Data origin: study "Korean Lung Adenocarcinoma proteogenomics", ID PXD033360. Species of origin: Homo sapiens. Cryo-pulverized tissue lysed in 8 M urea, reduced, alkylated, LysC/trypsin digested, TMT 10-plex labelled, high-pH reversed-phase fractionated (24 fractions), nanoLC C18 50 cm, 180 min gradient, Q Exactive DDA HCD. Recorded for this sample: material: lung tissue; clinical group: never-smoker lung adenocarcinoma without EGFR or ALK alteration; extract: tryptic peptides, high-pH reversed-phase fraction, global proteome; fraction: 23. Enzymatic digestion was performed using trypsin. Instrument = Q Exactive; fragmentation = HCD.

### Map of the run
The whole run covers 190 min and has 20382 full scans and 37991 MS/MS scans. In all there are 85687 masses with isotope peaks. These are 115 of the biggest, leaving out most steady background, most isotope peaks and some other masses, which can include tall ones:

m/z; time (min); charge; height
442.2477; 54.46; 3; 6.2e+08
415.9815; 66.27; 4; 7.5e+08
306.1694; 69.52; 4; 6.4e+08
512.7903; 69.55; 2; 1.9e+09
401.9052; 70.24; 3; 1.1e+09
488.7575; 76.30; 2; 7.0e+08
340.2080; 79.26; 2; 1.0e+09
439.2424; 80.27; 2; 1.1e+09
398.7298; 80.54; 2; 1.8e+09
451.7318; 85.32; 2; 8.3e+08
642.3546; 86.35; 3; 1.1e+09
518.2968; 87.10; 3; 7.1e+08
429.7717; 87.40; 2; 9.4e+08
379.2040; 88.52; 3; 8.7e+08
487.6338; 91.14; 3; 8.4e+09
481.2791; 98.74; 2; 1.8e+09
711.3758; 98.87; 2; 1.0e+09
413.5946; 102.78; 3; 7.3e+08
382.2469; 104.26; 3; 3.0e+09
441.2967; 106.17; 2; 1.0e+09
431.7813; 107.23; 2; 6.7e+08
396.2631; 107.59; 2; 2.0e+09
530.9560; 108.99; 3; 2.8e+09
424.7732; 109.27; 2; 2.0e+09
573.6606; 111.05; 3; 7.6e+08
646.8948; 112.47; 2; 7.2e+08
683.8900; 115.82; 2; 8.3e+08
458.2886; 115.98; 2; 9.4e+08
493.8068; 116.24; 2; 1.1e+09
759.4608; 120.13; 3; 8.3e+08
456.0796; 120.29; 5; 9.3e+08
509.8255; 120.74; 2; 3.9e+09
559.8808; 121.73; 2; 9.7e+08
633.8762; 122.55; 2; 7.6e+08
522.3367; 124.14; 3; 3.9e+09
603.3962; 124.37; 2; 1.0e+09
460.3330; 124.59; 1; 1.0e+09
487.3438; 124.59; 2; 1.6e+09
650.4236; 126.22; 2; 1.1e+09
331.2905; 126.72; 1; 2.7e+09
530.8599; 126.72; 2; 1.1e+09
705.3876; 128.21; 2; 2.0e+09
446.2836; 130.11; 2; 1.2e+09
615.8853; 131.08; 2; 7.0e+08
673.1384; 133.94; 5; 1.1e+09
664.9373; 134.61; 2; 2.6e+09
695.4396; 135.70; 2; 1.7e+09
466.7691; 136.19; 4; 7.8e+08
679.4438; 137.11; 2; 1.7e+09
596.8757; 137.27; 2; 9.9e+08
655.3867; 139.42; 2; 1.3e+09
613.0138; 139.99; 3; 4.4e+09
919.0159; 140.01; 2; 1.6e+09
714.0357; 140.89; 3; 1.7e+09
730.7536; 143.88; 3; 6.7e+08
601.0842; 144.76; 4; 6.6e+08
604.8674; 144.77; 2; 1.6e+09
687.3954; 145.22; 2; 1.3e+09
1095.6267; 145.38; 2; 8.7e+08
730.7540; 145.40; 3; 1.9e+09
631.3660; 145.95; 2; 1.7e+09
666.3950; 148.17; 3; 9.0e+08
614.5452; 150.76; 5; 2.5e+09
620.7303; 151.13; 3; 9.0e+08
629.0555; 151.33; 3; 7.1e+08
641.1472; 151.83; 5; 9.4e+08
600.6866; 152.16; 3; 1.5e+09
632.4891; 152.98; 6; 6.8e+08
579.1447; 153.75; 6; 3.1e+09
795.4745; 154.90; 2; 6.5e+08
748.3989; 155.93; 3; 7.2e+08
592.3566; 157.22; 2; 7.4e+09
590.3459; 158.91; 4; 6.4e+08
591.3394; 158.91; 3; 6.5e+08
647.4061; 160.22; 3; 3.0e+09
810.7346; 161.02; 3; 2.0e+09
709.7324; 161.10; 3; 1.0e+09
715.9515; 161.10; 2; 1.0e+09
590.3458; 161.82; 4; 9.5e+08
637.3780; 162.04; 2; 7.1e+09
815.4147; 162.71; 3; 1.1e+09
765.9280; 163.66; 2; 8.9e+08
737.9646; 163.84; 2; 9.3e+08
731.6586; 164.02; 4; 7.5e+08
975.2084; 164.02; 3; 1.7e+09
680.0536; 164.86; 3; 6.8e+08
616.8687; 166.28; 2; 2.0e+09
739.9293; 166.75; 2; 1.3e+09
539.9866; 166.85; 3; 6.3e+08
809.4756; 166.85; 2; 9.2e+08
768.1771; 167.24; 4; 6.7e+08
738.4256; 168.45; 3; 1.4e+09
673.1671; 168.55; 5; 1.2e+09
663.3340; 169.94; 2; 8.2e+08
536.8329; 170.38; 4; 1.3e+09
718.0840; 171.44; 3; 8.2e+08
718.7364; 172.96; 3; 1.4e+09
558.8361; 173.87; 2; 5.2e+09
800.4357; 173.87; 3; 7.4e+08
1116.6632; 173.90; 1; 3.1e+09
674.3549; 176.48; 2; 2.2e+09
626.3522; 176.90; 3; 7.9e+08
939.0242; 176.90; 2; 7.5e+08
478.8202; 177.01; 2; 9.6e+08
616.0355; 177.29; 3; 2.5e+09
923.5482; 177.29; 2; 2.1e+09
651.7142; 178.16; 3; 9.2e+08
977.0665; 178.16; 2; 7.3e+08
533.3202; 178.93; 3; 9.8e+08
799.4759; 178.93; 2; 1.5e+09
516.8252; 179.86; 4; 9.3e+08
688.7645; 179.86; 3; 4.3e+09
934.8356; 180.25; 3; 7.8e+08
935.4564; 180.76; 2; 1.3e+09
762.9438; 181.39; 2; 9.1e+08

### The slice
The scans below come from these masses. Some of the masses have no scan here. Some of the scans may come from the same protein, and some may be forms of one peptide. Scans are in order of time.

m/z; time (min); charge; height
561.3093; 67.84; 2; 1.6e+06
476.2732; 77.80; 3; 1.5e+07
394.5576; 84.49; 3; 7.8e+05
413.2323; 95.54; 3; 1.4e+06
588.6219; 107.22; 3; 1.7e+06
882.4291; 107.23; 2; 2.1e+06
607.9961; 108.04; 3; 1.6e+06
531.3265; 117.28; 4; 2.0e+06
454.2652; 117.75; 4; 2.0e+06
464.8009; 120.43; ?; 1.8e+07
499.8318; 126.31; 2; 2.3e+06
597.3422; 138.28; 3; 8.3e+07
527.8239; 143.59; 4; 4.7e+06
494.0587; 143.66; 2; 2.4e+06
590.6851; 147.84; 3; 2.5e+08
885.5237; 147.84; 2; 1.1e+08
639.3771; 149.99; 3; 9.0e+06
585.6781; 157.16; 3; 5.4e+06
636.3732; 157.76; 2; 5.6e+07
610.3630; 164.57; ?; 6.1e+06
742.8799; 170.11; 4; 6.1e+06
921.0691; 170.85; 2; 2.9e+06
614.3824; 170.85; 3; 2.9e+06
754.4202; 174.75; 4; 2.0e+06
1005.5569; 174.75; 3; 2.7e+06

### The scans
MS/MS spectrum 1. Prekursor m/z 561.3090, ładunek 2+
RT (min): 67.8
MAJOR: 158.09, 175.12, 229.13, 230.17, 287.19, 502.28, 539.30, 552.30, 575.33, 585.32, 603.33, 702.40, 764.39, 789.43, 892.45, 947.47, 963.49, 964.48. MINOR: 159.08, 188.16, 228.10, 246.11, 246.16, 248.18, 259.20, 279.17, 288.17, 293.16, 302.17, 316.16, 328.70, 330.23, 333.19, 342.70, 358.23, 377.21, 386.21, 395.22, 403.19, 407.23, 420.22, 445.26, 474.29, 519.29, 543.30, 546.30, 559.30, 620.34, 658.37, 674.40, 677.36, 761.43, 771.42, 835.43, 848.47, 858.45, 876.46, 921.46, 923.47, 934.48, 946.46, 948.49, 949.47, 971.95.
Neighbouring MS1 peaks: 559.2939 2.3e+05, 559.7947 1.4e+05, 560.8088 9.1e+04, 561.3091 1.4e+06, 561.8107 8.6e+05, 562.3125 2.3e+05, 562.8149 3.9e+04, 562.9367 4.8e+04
Peak annotations: y1 175.12, y2 246.16, y3 333.19, y4 420.22, y5 519.29, y6 620.34, y7 677.36, y8 764.39, y9 835.43, b1 287.19, b2 358.23, b3 445.26, b4 502.28, b5 603.33, b6 702.40, b7 789.43, b8 876.46, y1-NH3 158.09, y2-NH3 229.13, y3-NH3 316.16, y4-NH3 403.19, b5-H2O 585.32, b7-H2O 771.42, b8-H2O 858.45, a1 259.20, a2 330.23, a4 474.29, a5 575.33, a6 674.40, a7 761.43, a8 848.47, prec-H2O^2 552.30, int(AS) 159.08, int(SGT-H2O) 228.10, int(SGT) 246.11, intact tag 230.17
Rank 1: (+229.16)-GASGTVSSAR
Match probability: 99%
Source protein: Receptor-interacting serine/threonine-protein kinase 2 (RIPK2, O43353)

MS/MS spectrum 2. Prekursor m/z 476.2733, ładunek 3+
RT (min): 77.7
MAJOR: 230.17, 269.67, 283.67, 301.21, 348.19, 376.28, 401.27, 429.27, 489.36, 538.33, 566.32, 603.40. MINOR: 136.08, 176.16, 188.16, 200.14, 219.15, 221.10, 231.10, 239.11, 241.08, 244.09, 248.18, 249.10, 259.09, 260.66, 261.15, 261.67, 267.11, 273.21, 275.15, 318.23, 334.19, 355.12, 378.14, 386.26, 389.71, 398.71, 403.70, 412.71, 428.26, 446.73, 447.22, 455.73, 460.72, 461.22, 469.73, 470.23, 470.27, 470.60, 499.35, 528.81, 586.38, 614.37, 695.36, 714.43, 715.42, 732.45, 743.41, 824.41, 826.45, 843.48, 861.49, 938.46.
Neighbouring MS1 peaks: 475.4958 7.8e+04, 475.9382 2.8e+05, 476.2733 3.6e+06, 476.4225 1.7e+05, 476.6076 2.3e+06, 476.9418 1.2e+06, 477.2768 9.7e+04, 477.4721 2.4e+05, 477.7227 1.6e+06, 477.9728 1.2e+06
Peak annotations: y1 376.28, y2 489.36, y3 603.40, y4 732.45, y5 861.49, b1 301.21, b2 429.27, b3 566.32, b3^2 283.67, b4 695.36, b4^2 348.19, b5 824.41, b5^2 412.71, b6 938.46, b6^2 469.73, y3-NH3 586.38, y4-H2O 714.43, y4-NH3 715.42, y5-H2O 843.48, b3-NH3^2 275.15, b5-H2O^2 403.70, b6-H2O^2 460.72, b6-NH3^2 461.22, a1 273.21, a2 401.27, a3 538.33, prec-H2O^3 470.27, prec-NH3^3 470.60, int(EE-CO) 231.10, int(HE-CO) 239.11, int(EE-H2O) 241.08, int(EN) 244.09, int(HE-H2O) 249.10, int(EE) 259.09, int(HE) 267.11, intact tag 230.17
Rank 1: (+229.16)-AQHEENIK(+229.16)
Match probability: 99%
Source protein: Protein GOLM2 (GOLM2, Q6P4E1)

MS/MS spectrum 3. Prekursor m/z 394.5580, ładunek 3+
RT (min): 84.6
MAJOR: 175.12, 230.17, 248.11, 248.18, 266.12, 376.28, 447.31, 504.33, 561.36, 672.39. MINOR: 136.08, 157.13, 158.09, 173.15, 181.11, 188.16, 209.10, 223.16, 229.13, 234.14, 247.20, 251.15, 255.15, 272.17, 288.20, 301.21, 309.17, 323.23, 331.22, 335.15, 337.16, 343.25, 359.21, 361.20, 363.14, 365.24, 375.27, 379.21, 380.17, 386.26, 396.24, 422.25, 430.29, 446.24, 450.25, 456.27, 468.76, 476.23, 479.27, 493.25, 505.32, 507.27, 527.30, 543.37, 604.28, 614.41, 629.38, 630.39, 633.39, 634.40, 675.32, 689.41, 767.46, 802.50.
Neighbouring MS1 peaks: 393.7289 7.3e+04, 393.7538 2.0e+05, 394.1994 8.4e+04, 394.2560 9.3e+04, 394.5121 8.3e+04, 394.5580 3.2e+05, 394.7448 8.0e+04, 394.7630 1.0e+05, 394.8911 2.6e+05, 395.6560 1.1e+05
Peak annotations: y1 175.12, y3 379.21, y5 507.27, b1 343.25, b2 430.29, b6 672.39, y1-NH3 158.09, y3-H2O 361.20, y7-NH3 604.28, y8-NH3 675.32, intact tag 230.17
Rank 1: (+229.16)-LSGAGGAGGFR isolated at M+3
Match probability: 55%
Source protein: Alpha-internexin (INA, Q16352), if the peptide is right

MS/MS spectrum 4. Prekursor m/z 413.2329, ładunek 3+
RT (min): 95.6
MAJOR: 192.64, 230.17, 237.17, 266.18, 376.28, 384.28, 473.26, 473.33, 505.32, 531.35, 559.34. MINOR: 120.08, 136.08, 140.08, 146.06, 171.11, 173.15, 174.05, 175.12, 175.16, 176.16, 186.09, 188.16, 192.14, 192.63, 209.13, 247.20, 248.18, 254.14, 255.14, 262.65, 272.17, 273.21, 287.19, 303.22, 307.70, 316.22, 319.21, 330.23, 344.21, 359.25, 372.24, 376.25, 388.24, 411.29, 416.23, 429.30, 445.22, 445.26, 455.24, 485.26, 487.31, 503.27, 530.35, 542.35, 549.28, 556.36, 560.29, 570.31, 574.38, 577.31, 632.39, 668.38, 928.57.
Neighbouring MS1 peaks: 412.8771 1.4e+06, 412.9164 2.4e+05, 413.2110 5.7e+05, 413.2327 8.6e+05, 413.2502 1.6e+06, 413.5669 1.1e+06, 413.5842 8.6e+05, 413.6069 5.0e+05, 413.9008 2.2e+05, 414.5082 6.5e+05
Peak annotations: no ion series assigned
Rank 1: unknown

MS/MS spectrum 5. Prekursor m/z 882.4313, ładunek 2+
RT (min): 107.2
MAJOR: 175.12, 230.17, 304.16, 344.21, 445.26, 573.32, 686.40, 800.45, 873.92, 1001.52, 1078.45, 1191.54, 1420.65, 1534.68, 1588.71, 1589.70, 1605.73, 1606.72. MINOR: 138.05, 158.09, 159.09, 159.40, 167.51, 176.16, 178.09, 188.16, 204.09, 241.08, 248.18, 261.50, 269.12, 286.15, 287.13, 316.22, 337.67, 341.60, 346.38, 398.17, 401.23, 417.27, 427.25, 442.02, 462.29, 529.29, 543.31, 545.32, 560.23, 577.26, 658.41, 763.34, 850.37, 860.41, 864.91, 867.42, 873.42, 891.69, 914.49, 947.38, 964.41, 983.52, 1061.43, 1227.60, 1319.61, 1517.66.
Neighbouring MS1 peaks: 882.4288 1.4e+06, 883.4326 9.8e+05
Peak annotations: y1 175.12, y2 304.16, y5 577.26, y6 763.34, y7 850.37, y8 964.41, y9 1078.45, y10 1191.54, y11 1319.61, y12 1420.65, b1 344.21, b2 445.26, b3 573.32, b4 686.40, b5 800.45, b6 914.49, b7 1001.52, y1-NH3 158.09, y2-H2O 286.15, y2-NH3 287.13, y5-NH3 560.23, y8-NH3 947.38, y9-NH3 1061.43, b2-H2O 427.25, b7-H2O 983.52, b9-NH3 1227.60, a1 316.22, a2 417.27, a3 545.32, a4 658.41, prec-H2O^2 873.42, prec-NH3^2 873.92, Imm-W 159.09, intact tag 230.17
Rank 1: (+229.16)-NTQINNSWGSEER
Match probability: 99%
Source protein: Galectin-9B (LGALS9B, Q3B8N2) (or a close relative)

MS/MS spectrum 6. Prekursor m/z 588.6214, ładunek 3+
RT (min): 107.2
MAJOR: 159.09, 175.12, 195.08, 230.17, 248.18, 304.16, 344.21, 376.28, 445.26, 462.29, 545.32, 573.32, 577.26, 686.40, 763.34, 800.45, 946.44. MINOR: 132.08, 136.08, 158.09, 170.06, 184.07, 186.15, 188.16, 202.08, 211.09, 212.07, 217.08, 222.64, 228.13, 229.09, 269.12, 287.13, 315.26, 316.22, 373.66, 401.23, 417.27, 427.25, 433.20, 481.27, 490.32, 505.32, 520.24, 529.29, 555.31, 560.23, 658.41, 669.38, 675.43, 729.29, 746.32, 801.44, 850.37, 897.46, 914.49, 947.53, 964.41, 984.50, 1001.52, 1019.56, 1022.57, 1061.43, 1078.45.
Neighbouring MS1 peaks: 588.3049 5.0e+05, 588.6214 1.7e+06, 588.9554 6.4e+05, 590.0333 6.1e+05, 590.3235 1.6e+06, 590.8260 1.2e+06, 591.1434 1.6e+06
Same neutral mass as scan 5, in a different charge state and at about the same time. Shared peaks include that scan's b7, y1, y2, y5, y6, y7, y8 and y9.
Peak annotations: y1 175.12, y2 304.16, y3 433.20, y4 520.24, y5 577.26, y6 763.34, y7 850.37, y8 964.41, y9 1078.45, b1 344.21, b2 445.26, b3 573.32, b4 686.40, b5 800.45, b6 914.49, b7 1001.52, y1-NH3 158.09, y2-NH3 287.13, y5-NH3 560.23, y6-NH3 746.32, y6-NH3^2 373.66, y9-NH3 1061.43, b2-H2O 427.25, b3-H2O 555.31, b4-NH3 669.38, b6-NH3 897.46, b7-NH3 984.50, a1 316.22, a2 417.27, a3 545.32, a4 658.41, int(NS-H2O) 184.07, int(NS) 202.08, int(SE) 217.08, int(IN) 228.13, int(NN) 229.09, Imm-W 159.09, intact tag 230.17
Rank 1: (+229.16)-NTQINNSWGSEER
Match probability: 99%
Source protein: Galectin-9B (LGALS9B, Q3B8N2) (or a close relative)

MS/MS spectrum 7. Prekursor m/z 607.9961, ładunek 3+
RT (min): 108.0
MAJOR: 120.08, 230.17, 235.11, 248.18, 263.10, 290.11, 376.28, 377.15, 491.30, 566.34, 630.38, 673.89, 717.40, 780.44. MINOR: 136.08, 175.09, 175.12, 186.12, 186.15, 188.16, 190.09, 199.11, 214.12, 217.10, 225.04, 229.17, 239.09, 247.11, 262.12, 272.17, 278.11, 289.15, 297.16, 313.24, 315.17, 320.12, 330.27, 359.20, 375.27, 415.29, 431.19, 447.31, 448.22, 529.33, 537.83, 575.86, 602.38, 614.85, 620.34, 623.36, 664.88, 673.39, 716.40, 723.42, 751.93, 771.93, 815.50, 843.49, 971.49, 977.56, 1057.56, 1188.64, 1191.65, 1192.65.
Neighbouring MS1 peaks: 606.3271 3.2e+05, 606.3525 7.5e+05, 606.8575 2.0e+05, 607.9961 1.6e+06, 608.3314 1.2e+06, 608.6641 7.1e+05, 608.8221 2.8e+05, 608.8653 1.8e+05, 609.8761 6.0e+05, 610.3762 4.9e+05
Peak annotations: y1 376.28, y2 491.30, y3 620.34, y4 717.40, y4^2 359.20, y5^2 537.83, y6^2 566.34, y7^2 623.36, y8^2 673.89, y9^2 723.42, y10^2 751.93, y11^2 780.44, b2 263.10, b3 320.12, b4 377.15, y7-NH3^2 614.85, y8-H2O^2 664.88, y11-NH3^2 771.93, a2 235.11, int(GGV) 214.12, int(FGG) 262.12, int(VTN-H2O) 297.16, int(VTN) 315.17, int(GK(+229.16)) 415.29, int(NGK(+229.16)) 529.33, int(TNGK(+229.16)) 630.38, Imm-F 120.08, intact tag 230.17
Rank 1: DFGGVTNGK(+229.16)PEDK(+229.16)
Match probability: 99%
Source protein: Complex I assembly factor ACAD9, mitochondrial (ACAD9, Q9H845)

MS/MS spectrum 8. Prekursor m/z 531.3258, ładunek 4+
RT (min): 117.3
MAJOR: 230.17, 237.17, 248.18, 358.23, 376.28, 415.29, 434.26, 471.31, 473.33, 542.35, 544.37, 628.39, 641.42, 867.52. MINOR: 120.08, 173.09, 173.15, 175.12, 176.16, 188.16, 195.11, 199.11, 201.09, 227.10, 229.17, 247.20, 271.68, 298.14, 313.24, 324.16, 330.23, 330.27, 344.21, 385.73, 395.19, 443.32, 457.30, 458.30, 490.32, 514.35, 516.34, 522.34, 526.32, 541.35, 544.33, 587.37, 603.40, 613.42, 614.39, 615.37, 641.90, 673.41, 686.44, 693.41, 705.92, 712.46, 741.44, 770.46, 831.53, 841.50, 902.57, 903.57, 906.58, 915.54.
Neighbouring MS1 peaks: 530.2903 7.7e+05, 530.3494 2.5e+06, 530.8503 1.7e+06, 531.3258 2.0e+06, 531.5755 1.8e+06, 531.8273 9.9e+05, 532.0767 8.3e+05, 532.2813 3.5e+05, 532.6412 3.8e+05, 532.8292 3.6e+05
Peak annotations: y1 376.28, y2 473.33, y2^2 237.17, y3 544.37, y4 673.41, y5 770.46, y5^2 385.73, y6 867.52, y6^2 434.26, y9^2 705.92, y10^2 741.44, b1 358.23, b2 471.31, b3 542.35, b4 641.42, b5 712.46, b6 841.50, b8^2 628.39, a1 330.23, a2 443.32, a3 514.35, a4 613.42, int(AE-CO) 173.09, int(PP) 195.11, int(PE-CO) 199.11, int(AE) 201.09, int(PE) 227.10, int(PEA) 298.14, int(PPE) 324.16, int(PPEA) 395.19, int(GK(+229.16)) 415.29, int(EGK(+229.16)-H2O) 526.32, int(EGK(+229.16)) 544.33, int(AEGK(+229.16)) 615.37, intact tag 230.17
Rank 1: (+229.16)-QLAVAEGK(+229.16)PPEAPK(+229.16)
Match probability: 99%
Source protein: Methionine--tRNA ligase, cytoplasmic (MARS1, P56192)

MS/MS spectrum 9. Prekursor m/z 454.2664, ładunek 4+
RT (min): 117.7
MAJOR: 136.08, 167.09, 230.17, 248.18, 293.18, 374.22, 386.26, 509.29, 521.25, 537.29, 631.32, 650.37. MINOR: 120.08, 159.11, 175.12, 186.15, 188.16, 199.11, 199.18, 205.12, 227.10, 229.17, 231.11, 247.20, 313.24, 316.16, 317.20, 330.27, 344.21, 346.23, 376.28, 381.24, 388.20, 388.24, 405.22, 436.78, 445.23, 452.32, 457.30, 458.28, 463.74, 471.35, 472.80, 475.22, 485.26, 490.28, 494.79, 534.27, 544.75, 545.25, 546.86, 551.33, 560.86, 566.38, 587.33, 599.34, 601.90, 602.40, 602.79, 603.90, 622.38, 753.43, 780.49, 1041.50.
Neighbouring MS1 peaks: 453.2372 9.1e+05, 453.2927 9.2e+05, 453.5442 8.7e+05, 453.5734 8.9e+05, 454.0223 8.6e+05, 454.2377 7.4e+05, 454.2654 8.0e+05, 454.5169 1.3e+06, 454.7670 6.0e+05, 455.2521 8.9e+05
Peak annotations: no ion series assigned
Rank 1: none found

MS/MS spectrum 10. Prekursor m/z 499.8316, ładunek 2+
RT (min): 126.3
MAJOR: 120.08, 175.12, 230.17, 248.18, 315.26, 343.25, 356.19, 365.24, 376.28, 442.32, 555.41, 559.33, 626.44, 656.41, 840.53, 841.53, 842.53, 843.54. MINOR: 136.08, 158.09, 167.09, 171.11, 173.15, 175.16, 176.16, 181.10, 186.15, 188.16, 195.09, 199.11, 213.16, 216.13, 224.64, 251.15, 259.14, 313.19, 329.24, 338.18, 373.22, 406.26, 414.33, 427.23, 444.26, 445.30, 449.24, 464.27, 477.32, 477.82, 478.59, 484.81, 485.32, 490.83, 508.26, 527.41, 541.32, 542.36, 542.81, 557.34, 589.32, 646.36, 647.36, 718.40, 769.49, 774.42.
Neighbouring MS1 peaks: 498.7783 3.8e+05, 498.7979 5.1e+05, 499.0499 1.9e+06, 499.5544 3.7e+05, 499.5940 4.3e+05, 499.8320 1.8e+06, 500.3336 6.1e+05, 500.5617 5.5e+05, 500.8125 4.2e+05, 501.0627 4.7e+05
Peak annotations: y1 175.12, y3 373.22, y4 444.26, y5 557.34, y6 656.41, b1 343.25, b2 442.32, b3 555.41, b4 626.44, y1-NH3 158.09, y3-NH3 356.19, y4-NH3 427.23, a1 315.26, a2 414.33, a3 527.41, prec-H2O^2 490.83, int(TP-CO) 171.11, int(TP-H2O) 181.10, int(TP) 199.11, int(VL) 213.16, intact tag 230.17
Rank 1: (+229.16)-IVLATPR
Match probability: 45%
Runners-up: (+229.16)-LVLPATR (35%); (+229.16)-IVLAPTR (15%)
Source protein: Mis18-binding protein 1 (MIS18BP1, Q6P0N0), if the peptide is right

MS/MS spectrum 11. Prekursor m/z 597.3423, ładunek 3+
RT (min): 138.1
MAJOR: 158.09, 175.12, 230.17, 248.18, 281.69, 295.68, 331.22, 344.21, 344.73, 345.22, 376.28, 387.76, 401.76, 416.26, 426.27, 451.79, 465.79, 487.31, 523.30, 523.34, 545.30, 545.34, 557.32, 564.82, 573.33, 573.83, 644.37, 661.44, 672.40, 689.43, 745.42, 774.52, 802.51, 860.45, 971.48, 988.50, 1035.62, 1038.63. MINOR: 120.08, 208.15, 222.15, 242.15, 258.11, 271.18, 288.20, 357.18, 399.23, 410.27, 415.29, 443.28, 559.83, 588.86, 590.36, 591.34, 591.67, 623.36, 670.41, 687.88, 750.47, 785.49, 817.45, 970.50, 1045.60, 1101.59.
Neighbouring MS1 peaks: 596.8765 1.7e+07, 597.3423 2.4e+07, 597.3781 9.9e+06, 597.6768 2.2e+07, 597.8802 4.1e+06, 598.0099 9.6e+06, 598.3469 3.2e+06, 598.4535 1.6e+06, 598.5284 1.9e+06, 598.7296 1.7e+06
Peak annotations: y1 175.12, y2 288.20, y3 416.26, y4 545.30, y5 644.37, y6 745.42, y7 860.45, y8 988.50, y9 1101.59, b2^2 222.15, b3 590.36, b3^2 295.68, b4 689.43, b4^2 345.22, b5 802.51, b5^2 401.76, b6^2 465.79, b7 1045.60, b7^2 523.30, b8^2 573.83, b9^2 623.36, b10^2 687.88, y1-NH3 158.09, y2-NH3 271.18, y3-NH3 399.23, y8-H2O 970.50, y8-NH3 971.48, b2-NH3 426.27, b3-NH3 573.33, b4-NH3 672.40, b5-NH3 785.49, b8-H2O^2 564.82, a4 661.44, a5 774.52, prec-H2O^3 591.34, prec-NH3^3 591.67, int(LQ) 242.15, int(EQ) 258.11, int(LQD) 357.18, Imm-F 120.08, intact tag 230.17
Rank 1: (+229.16)-RGFVLQDTVEQLR
Match probability: 99%
Source protein: Methionine--tRNA ligase, cytoplasmic (MARS1, P56192)

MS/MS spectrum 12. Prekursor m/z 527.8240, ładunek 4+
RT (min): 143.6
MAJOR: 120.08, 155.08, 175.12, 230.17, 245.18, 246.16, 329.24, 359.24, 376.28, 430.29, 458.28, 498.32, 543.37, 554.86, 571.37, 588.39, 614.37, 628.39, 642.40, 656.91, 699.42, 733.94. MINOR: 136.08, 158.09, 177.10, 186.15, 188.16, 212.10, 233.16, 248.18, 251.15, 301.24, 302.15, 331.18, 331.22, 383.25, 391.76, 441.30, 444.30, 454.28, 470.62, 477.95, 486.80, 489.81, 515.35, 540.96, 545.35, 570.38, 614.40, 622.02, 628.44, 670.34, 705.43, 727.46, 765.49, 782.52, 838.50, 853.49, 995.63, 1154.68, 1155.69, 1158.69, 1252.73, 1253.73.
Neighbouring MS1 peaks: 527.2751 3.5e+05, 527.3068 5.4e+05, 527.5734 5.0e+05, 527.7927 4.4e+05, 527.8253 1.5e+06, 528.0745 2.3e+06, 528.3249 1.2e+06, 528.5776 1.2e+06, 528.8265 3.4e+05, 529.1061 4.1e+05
Peak annotations: y1 376.28, y4 782.52, y4^2 391.76, y5^2 441.30, y6 995.63, y6^2 498.32, y7^2 554.86, y8^2 628.39, y9^2 656.91, y10^2 705.43, y10^3 470.62, y11^2 733.94, b1 329.24, b2 458.28, b3 571.37, b4 642.40, b5 699.42, b7 853.49, y2-NH3 515.35, y3-NH3 628.44, y4-NH3 765.49, y4-NH3^2 383.25, y6-NH3^2 489.81, a1 301.24, a2 430.29, a3 543.37, a4 614.40, int(GP) 155.08, int(GPG) 212.10, int(HL) 251.15, int(PGF) 302.15, Imm-F 120.08, intact tag 230.17
Rank 1: (+229.16)-VEIAGPGFINVHLRK(+229.16)
Match probability: 99%
Source protein: Arginine--tRNA ligase, cytoplasmic (RARS1, P54136)

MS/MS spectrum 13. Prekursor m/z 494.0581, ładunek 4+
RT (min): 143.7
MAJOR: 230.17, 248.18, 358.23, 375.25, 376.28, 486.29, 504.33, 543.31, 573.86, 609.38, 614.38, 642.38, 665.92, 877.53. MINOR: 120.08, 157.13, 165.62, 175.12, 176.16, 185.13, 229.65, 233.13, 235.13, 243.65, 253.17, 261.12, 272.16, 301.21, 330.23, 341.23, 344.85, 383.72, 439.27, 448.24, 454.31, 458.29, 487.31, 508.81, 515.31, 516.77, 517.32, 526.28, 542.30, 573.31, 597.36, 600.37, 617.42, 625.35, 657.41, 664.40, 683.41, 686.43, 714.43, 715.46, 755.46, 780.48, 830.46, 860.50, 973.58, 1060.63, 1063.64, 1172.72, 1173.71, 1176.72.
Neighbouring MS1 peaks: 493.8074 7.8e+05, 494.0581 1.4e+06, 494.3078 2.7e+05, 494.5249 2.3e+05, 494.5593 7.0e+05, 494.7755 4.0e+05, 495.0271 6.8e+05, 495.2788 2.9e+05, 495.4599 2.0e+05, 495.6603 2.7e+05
Peak annotations: y1 376.28, y2 504.33, y3 617.42, y4 780.48, y5 877.53, y5^2 439.27, y6^2 517.32, y7^2 573.86, y8^2 609.38, y9^2 665.92, y10^2 715.46, b1 358.23, b2 486.29, b3 543.31, b4 642.38, b5 755.46, y2-NH3 487.31, y5-NH3 860.50, y6-NH3^2 508.81, y9-NH3^2 657.41, b3-NH3 526.28, b4-NH3 625.35, a1 330.23, a2 458.29, a3 515.31, a4 614.38, int(LA-CO) 157.13, int(LA) 185.13, int(PY-CO) 233.13, int(PY) 261.12, int(ALR) 341.23, int(LALR) 454.31, intact tag 230.17
Rank 1: (+229.16)-QQGVLALRPYLQK(+229.16) isolated at M+1
Match probability: 99%
Source protein: Methionine--tRNA ligase, cytoplasmic (MARS1, P56192)

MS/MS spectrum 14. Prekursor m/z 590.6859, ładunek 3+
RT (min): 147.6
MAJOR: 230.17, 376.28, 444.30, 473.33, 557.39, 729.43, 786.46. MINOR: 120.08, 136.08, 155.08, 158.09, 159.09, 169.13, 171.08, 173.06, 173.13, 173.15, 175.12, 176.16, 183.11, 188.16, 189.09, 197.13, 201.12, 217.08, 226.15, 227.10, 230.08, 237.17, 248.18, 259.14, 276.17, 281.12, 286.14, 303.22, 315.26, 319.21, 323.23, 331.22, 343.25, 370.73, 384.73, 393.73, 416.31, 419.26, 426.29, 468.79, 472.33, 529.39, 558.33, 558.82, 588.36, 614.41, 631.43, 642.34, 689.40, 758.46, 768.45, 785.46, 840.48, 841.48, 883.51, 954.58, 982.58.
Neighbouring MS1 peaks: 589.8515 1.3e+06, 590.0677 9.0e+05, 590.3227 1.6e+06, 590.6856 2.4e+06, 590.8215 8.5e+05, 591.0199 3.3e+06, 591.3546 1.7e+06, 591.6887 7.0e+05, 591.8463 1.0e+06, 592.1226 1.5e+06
Peak annotations: y1 376.28, y2 473.33, y2^2 237.17, y3 588.36, y4 689.40, b1 331.22, b2 444.30, b3 557.39, b4 614.41, b5 729.43, b6 786.46, b7 883.51, b8 982.58, b2-H2O 426.29, b6-H2O 768.45, a1 303.22, a2 416.31, a3 529.39, a6 758.46, a8 954.58, int(GP) 155.08, int(PV-CO) 169.13, int(GD) 173.06, int(VT-CO) 173.13, int(VT-H2O) 183.11, int(TD-CO) 189.09, int(PV) 197.13, int(VT) 201.12, int(TD) 217.08, int(GDG) 230.08, int(LGD) 286.14, intact tag 230.17
Rank 1: (+229.16)-TLLGDGPVVTDPK(+229.16)
Match probability: 99%
Source protein: Rho GDP-dissociation inhibitor 2 (ARHGDIB, P52566)

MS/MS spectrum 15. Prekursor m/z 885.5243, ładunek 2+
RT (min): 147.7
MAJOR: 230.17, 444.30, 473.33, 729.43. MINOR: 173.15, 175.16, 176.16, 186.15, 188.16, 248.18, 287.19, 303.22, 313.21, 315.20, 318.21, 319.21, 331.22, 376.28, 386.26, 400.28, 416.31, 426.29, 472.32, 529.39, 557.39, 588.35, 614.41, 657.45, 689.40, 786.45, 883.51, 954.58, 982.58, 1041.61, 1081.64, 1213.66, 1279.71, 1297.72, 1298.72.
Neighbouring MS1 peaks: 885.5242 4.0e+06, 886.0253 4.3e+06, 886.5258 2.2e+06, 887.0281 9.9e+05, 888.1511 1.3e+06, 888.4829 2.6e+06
The same neutral mass as scan 14, at another charge and at about the same time. The peaks in common include scan 14's b5, b6, b7, b8, y1, y2, y3 and y4.
Peak annotations: y1 376.28, y2 473.33, y3 588.35, y4 689.40, y8 1041.61, y10 1213.66, b1 331.22, b2 444.30, b3 557.39, b4 614.41, b5 729.43, b6 786.45, b7 883.51, b8 982.58, b9 1081.64, b11 1297.72, b2-H2O 426.29, b11-H2O 1279.71, a1 303.22, a2 416.31, a3 529.39, a8 954.58, intact tag 230.17, b11 13C 1298.72
Rank 1: (+229.16)-TLLGDGPVVTDPK(+229.16)
Match probability: 99%
Source protein: Rho GDP-dissociation inhibitor 2 (ARHGDIB, P52566)

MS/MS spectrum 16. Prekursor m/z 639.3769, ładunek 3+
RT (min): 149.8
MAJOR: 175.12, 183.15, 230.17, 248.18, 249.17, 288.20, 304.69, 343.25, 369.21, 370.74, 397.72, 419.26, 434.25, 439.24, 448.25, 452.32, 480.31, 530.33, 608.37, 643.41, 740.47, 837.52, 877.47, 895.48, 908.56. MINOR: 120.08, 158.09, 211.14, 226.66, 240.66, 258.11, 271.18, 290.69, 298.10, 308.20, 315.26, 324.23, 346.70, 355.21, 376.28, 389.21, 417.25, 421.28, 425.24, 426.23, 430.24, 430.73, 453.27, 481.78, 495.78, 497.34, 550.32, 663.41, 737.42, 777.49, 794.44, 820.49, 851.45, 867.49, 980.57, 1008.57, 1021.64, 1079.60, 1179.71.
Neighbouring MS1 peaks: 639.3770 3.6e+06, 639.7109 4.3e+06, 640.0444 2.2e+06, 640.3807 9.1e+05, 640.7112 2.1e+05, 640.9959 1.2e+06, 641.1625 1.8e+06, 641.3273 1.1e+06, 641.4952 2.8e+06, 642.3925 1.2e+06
Peak annotations: y1 175.12, y2 288.20, y3 417.25, y4 530.33, y5 643.41, y6 740.47, y6^2 370.74, y7 837.52, y7^2 419.26, y8 908.56, y9 1021.64, y11 1179.71, b1 343.25, b2 480.31, b2^2 240.66, b3 608.37, b3^2 304.69, b4 737.42, b4^2 369.21, b5 794.44, b5^2 397.72, b6 895.48, b6^2 448.25, b7 1008.57, b8 1079.60, y1-NH3 158.09, y2-NH3 271.18, y7-NH3 820.49, b5-NH3^2 389.21, b6-H2O 877.47, b6-H2O^2 439.24, b7-H2O^2 495.78, a1 315.26, a2 452.32, a6 867.49, a7 980.57, int(PI-CO) 183.15, int(PI) 211.14, int(QE) 258.11, int(PPI) 308.20, int(PIL) 324.23, int(PPIL) 421.28, int(PILE) 453.27, int(PPILE) 550.32, int(PPILEL) 663.41, intact tag 230.17
Rank 1: (+229.16)-LHQEGTLAPPILELR
Match probability: 99%
Source protein: Engulfment and cell motility protein 3 (ELMO3, Q96BJ8)

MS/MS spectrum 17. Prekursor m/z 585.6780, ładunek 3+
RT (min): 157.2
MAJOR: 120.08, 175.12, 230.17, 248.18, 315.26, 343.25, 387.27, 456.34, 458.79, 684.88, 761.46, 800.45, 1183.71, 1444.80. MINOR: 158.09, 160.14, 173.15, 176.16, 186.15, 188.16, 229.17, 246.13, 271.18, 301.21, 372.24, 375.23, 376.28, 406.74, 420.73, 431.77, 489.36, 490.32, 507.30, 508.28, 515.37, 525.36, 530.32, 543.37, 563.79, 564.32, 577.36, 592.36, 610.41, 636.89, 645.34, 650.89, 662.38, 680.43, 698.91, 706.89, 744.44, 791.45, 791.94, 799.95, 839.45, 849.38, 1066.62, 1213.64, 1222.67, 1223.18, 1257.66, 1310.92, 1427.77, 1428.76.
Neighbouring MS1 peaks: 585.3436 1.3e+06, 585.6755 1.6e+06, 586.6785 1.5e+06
Peak annotations: y1 175.12, y3 387.27, y6^2 458.79, y10^2 706.89, b1 343.25, b2 490.32, b3 577.36, b5 839.45, b8^2 684.88, y1-NH3 158.09, y2-NH3 271.18, y7-H2O^2 507.30, a1 315.26, int(DGK(+229.16)) 530.32, int(DGK(+229.16)D) 645.34, Imm-F 120.08, intact tag 230.17
Rank 1: (+229.16)-IFSFDGK(+229.16)DVLR
Match probability: 99%
Source protein: Collagen alpha-1(XVIII) chain (COL18A1, P39060)

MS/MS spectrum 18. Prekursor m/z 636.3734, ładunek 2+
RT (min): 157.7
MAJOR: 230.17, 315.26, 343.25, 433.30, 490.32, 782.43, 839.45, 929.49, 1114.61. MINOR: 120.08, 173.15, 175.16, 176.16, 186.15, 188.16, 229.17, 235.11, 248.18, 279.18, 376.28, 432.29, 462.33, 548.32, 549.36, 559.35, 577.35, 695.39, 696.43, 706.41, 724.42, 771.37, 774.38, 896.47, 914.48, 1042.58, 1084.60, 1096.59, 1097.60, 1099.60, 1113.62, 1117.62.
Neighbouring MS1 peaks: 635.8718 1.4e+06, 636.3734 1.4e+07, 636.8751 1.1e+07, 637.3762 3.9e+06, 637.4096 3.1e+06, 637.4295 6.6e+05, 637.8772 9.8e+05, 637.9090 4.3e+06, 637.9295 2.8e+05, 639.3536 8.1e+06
Compared with scan 17, this peptide measures about 483.28 Da lighter. Recurring here: that scan's b1, b2, b3 and b5.
Peak annotations: y1 376.28, y2 433.30, y3 548.32, y4 695.39, y5 782.43, y6 929.49, b1 343.25, b2 490.32, b3 577.35, b4 724.42, b5 839.45, b6 896.47, b3-H2O 559.35, b4-H2O 706.41, a1 315.26, a2 462.33, a3 549.36, a4 696.43, int(FS) 235.11, Imm-F 120.08, intact tag 230.17
Rank 1: (+229.16)-IFSFDGK(+229.16)
Match probability: 99%
Source protein: Collagen alpha-1(XVIII) chain (COL18A1, P39060)

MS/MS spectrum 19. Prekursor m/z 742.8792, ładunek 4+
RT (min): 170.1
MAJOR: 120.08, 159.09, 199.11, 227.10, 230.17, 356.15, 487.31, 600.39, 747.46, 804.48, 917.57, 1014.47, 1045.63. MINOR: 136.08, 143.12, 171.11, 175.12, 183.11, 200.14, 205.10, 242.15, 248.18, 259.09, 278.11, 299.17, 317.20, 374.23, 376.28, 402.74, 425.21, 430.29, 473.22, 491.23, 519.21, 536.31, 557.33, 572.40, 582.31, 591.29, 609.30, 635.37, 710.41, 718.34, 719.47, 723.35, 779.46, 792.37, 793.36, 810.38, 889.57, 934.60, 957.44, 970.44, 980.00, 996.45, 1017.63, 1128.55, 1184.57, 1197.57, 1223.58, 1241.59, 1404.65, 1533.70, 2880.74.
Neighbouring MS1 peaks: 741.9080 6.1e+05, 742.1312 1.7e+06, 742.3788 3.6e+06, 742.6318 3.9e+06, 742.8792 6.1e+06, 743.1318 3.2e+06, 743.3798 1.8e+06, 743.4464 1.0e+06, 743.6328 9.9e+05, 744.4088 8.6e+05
Peak annotations: y1 175.12, y3 425.21, b1 317.20, b2 430.29, b3 487.31, b4 600.39, b5 747.46, b6 804.48, b7 917.57, b8 1045.63, y4-NH3^2 278.11, y5-CH4SO 609.30, y6-CH4SO 723.35, y7-CH4SO 810.38, y8-CH4SO 957.44, y9-CH4SO 1014.47, y11-CH4SO 1184.57, y12-CH4SO 1241.59, y13-CH4SO 1404.65, y14-CH4SO 1533.70, a4 572.40, a5 719.47, a7 889.57, a8 1017.63, int(LG-CO) 143.12, int(LG) 171.11, int(PE-CO) 199.11, int(FG) 205.10, int(PE) 227.10, int(LQ) 242.15, int(EE) 259.09, int(GLQ) 299.17, int(PEE) 356.15, int(PEEY) 519.21, Imm-F 120.08, Imm-Y 136.08, intact tag 230.17
Rank 1: (+229.16)-SLGLFGLQVPEEYGGLGFSNTM(+15.99)YSR isolated at M+1
Match probability: 80%
Runners-up: (+229.16)-SLGLFGLQVP(+15.99)EEYGGLGFSNTMYSR isolated at M+1 (5%)
Source protein: Complex I assembly factor ACAD9, mitochondrial (ACAD9, Q9H845)

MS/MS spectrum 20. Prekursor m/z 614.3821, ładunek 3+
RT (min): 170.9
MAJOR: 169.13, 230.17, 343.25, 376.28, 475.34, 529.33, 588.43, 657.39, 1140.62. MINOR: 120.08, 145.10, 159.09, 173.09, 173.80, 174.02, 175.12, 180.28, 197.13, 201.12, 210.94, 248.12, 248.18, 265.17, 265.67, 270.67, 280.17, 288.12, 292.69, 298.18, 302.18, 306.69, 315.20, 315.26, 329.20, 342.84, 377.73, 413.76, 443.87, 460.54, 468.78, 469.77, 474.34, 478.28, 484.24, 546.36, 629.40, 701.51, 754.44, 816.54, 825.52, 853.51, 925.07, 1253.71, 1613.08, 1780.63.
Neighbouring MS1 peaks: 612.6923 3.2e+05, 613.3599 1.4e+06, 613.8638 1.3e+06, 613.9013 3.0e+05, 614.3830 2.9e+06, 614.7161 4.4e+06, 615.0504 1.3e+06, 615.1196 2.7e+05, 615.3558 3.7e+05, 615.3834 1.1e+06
Peak annotations: y1 376.28, y2 475.34, y3 588.43, y4 701.51, y5 816.54, b1 343.25, b2 529.33, b3 657.39, b4 754.44, b5 853.51, b8 1140.62, b9 1253.71, a1 315.26, a3 629.40, a5 825.52, int(TA-CO) 145.10, int(PV-CO) 169.13, int(TA) 173.09, int(PV) 197.13, int(VT) 201.12, int(PVT-H2O) 280.17, int(TAD) 288.12, int(PVT) 298.18, int(PVTAD) 484.24, Imm-W 159.09, intact tag 230.17
Rank 1: (+229.16)-LWQPVTADLIVK(+229.16)
Match probability: 99%
Source protein: Carboxypeptidase B2 (CPB2, Q96IY4)

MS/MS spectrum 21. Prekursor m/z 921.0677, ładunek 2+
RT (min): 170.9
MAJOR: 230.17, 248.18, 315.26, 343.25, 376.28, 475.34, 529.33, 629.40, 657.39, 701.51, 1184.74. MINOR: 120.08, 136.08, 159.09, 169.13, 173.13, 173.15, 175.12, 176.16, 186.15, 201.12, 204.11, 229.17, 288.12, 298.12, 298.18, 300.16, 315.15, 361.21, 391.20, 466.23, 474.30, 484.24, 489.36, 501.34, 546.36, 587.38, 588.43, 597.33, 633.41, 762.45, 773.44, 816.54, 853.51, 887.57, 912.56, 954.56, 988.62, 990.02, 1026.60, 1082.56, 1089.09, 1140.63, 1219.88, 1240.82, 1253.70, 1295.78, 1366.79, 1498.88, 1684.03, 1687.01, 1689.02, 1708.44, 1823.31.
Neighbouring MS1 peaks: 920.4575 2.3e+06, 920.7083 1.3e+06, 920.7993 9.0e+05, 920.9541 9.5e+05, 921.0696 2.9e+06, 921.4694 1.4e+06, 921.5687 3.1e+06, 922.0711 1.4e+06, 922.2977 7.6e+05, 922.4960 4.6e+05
The same neutral mass as scan 20, in a different charge state and at about the same time. Shared peaks include that scan's b5, b8, b9, y1, y2, y3, y4 and y5.
Peak annotations: y1 376.28, y2 475.34, y3 588.43, y4 701.51, y5 816.54, y6 887.57, y7 988.62, y9 1184.74, y11 1498.88, b1 343.25, b2 529.33, b3 657.39, b5 853.51, b6 954.56, b8 1140.63, b9 1253.70, b10 1366.79, y10-NH3 1295.78, a1 315.26, a2 501.34, a3 629.40, prec-NH3^2 912.56, int(VT-CO) 173.13, int(VT) 201.12, int(TAD) 288.12, int(PVT) 298.18, int(ADL) 300.16, int(WQ) 315.15, int(PVTAD) 484.24, int(PVTADL) 597.33, Imm-W 159.09, intact tag 230.17
Rank 1: (+229.16)-LWQPVTADLIVK(+229.16)
Match probability: 99%
Source protein: Carboxypeptidase B2 (CPB2, Q96IY4)

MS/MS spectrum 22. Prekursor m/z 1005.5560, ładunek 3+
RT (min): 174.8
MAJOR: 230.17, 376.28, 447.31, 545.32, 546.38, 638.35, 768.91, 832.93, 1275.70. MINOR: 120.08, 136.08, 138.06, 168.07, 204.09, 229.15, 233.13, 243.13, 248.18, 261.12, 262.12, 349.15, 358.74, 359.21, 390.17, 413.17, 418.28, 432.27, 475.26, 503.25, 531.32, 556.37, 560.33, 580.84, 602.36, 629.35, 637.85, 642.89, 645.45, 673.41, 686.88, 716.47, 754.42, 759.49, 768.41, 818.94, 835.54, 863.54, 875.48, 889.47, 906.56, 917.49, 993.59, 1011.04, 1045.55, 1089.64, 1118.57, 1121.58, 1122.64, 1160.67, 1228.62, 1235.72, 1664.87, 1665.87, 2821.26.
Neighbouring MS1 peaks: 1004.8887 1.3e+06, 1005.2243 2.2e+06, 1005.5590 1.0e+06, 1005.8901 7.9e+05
Peak annotations: y1 376.28, y2 447.31, y3 546.38, y4 645.45, y5 759.49, y6 906.56, y7 993.59, y8 1122.64, y9 1235.72, b1 359.21, b2 716.47, b2^2 358.74, b3 863.54, b3^2 432.27, b5 1089.64, b5^2 545.32, b6 1160.67, b6^2 580.84, b7 1275.70, b7^2 638.35, b8^2 686.88, b9^2 768.41, b10 1664.87, b10^2 832.93, b11^2 889.47, b7-H2O^2 629.35, b14-NH3^2 1045.55, a3 835.54, int(PY-CO) 233.13, int(EI) 243.13, int(PY) 261.12, int(FN) 262.12, int(SFN) 349.15, int(PYE) 390.17, int(PEAD) 413.17, int(PYEI) 503.25, Imm-F 120.08, Imm-Y 136.08, intact tag 230.17, b9^2 13C 768.91, b10 13C 1665.87
Rank 1: (+229.16)-EK(+229.16)FPEADPYEIIESFNVVAK(+229.16) isolated at M+2
Match probability: 99%
Source protein: Polyribonucleotide nucleotidyltransferase 1, mitochondrial (PNPT1, Q8TCS8)

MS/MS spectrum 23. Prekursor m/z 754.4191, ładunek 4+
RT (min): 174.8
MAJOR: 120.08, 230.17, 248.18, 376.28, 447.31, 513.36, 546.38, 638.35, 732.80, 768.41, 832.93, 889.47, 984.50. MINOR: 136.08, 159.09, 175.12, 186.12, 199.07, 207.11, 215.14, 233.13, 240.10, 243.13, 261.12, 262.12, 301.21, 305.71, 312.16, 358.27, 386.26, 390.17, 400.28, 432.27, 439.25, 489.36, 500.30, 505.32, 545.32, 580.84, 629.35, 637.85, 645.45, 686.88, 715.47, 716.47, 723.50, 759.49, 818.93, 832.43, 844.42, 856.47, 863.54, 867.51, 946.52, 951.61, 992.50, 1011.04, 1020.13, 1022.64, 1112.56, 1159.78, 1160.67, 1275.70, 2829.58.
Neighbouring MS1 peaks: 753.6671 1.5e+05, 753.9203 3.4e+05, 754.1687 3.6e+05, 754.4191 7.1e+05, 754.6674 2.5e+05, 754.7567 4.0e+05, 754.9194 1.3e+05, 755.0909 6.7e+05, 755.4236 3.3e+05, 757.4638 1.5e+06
Peak annotations: y1 376.28, y2 447.31, y3 546.38, y4 645.45, y5 759.49, b2 716.47, b3 863.54, b3^2 432.27, b5^2 545.32, b6 1160.67, b6^2 580.84, b7 1275.70, b7^2 638.35, b8^2 686.88, b9^2 768.41, b10^2 832.93, b11^2 889.47, y1-H2O 358.27, b7-H2O^2 629.35, int(EI-CO) 215.14, int(PY-CO) 233.13, int(EI) 243.13, int(PY) 261.12, int(FN) 262.12, int(PYE) 390.17, Imm-F 120.08, Imm-Y 136.08, intact tag 230.17
Rank 1: (+229.16)-EK(+229.16)FPEADPYEIIESFNVVAK(+229.16) isolated at M+2
Match probability: 99%
Source protein: Polyribonucleotide nucleotidyltransferase 1, mitochondrial (PNPT1, Q8TCS8)

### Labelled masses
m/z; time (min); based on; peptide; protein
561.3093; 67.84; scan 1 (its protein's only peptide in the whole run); (+229.16)-GASGTVSSAR; RIPK2 (rests on one peptide)
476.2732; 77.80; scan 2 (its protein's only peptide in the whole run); (+229.16)-AQHEENIK(+229.16); GOLM2 (rests on one peptide)
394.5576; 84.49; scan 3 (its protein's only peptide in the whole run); (+229.16)-LSGAGGAGGFR isolated at M+3 (uncertain); INA, if the peptide is right (rests on one peptide)
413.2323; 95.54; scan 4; unassigned; -
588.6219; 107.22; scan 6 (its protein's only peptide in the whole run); (+229.16)-NTQINNSWGSEER; LGALS9B (or a close relative) (rests on one peptide)
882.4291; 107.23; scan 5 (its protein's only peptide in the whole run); (+229.16)-NTQINNSWGSEER; LGALS9B (or a close relative) (rests on one peptide)
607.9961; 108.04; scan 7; DFGGVTNGK(+229.16)PEDK(+229.16); ACAD9
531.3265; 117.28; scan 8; (+229.16)-QLAVAEGK(+229.16)PPEAPK(+229.16); MARS1
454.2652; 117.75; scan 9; unassigned; -
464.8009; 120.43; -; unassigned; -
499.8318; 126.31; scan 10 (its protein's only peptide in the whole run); (+229.16)-IVLATPR (only a guess); MIS18BP1, if the peptide is right (rests on one peptide)
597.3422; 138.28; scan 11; (+229.16)-RGFVLQDTVEQLR; MARS1
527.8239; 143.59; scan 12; (+229.16)-VEIAGPGFINVHLRK(+229.16); RARS1
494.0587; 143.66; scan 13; (+229.16)-QQGVLALRPYLQK(+229.16) isolated at M+1; MARS1
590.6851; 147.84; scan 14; (+229.16)-TLLGDGPVVTDPK(+229.16); ARHGDIB
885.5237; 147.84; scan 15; (+229.16)-TLLGDGPVVTDPK(+229.16); ARHGDIB
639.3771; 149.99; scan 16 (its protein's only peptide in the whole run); (+229.16)-LHQEGTLAPPILELR; ELMO3 (rests on one peptide)
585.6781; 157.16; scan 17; (+229.16)-IFSFDGK(+229.16)DVLR; COL18A1
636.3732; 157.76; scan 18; (+229.16)-IFSFDGK(+229.16); COL18A1
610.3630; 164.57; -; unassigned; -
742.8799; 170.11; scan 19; (+229.16)-SLGLFGLQVPEEYGGLGFSNTM(+15.99)YSR isolated at M+1 (site uncertain); ACAD9
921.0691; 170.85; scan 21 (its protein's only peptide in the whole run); (+229.16)-LWQPVTADLIVK(+229.16); CPB2 (rests on one peptide)
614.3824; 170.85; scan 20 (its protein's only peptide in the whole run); (+229.16)-LWQPVTADLIVK(+229.16); CPB2 (rests on one peptide)
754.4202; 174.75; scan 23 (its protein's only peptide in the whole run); (+229.16)-EK(+229.16)FPEADPYEIIESFNVVAK(+229.16) isolated at M+2; PNPT1 (rests on one peptide)
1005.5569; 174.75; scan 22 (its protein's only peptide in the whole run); (+229.16)-EK(+229.16)FPEADPYEIIESFNVVAK(+229.16) isolated at M+2; PNPT1 (rests on one peptide)

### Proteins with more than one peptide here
- Scans 7 and 19: 2 peptides of Complex I assembly factor ACAD9, mitochondrial (ACAD9, Q9H845). These scans cover residues 103-127 and 250-262 of its 621 residues.
- Scans 8, 11 and 13: 3 peptides of Methionine--tRNA ligase, cytoplasmic (MARS1, P56192). These scans cover residues 192-204, 376-388 and 882-895 of its 900 residues.
- Scans 17 and 18: 2 peptides of Collagen alpha-1(XVIII) chain (COL18A1, P39060). These scans cover residues 1671-1681 of its 1754 residues.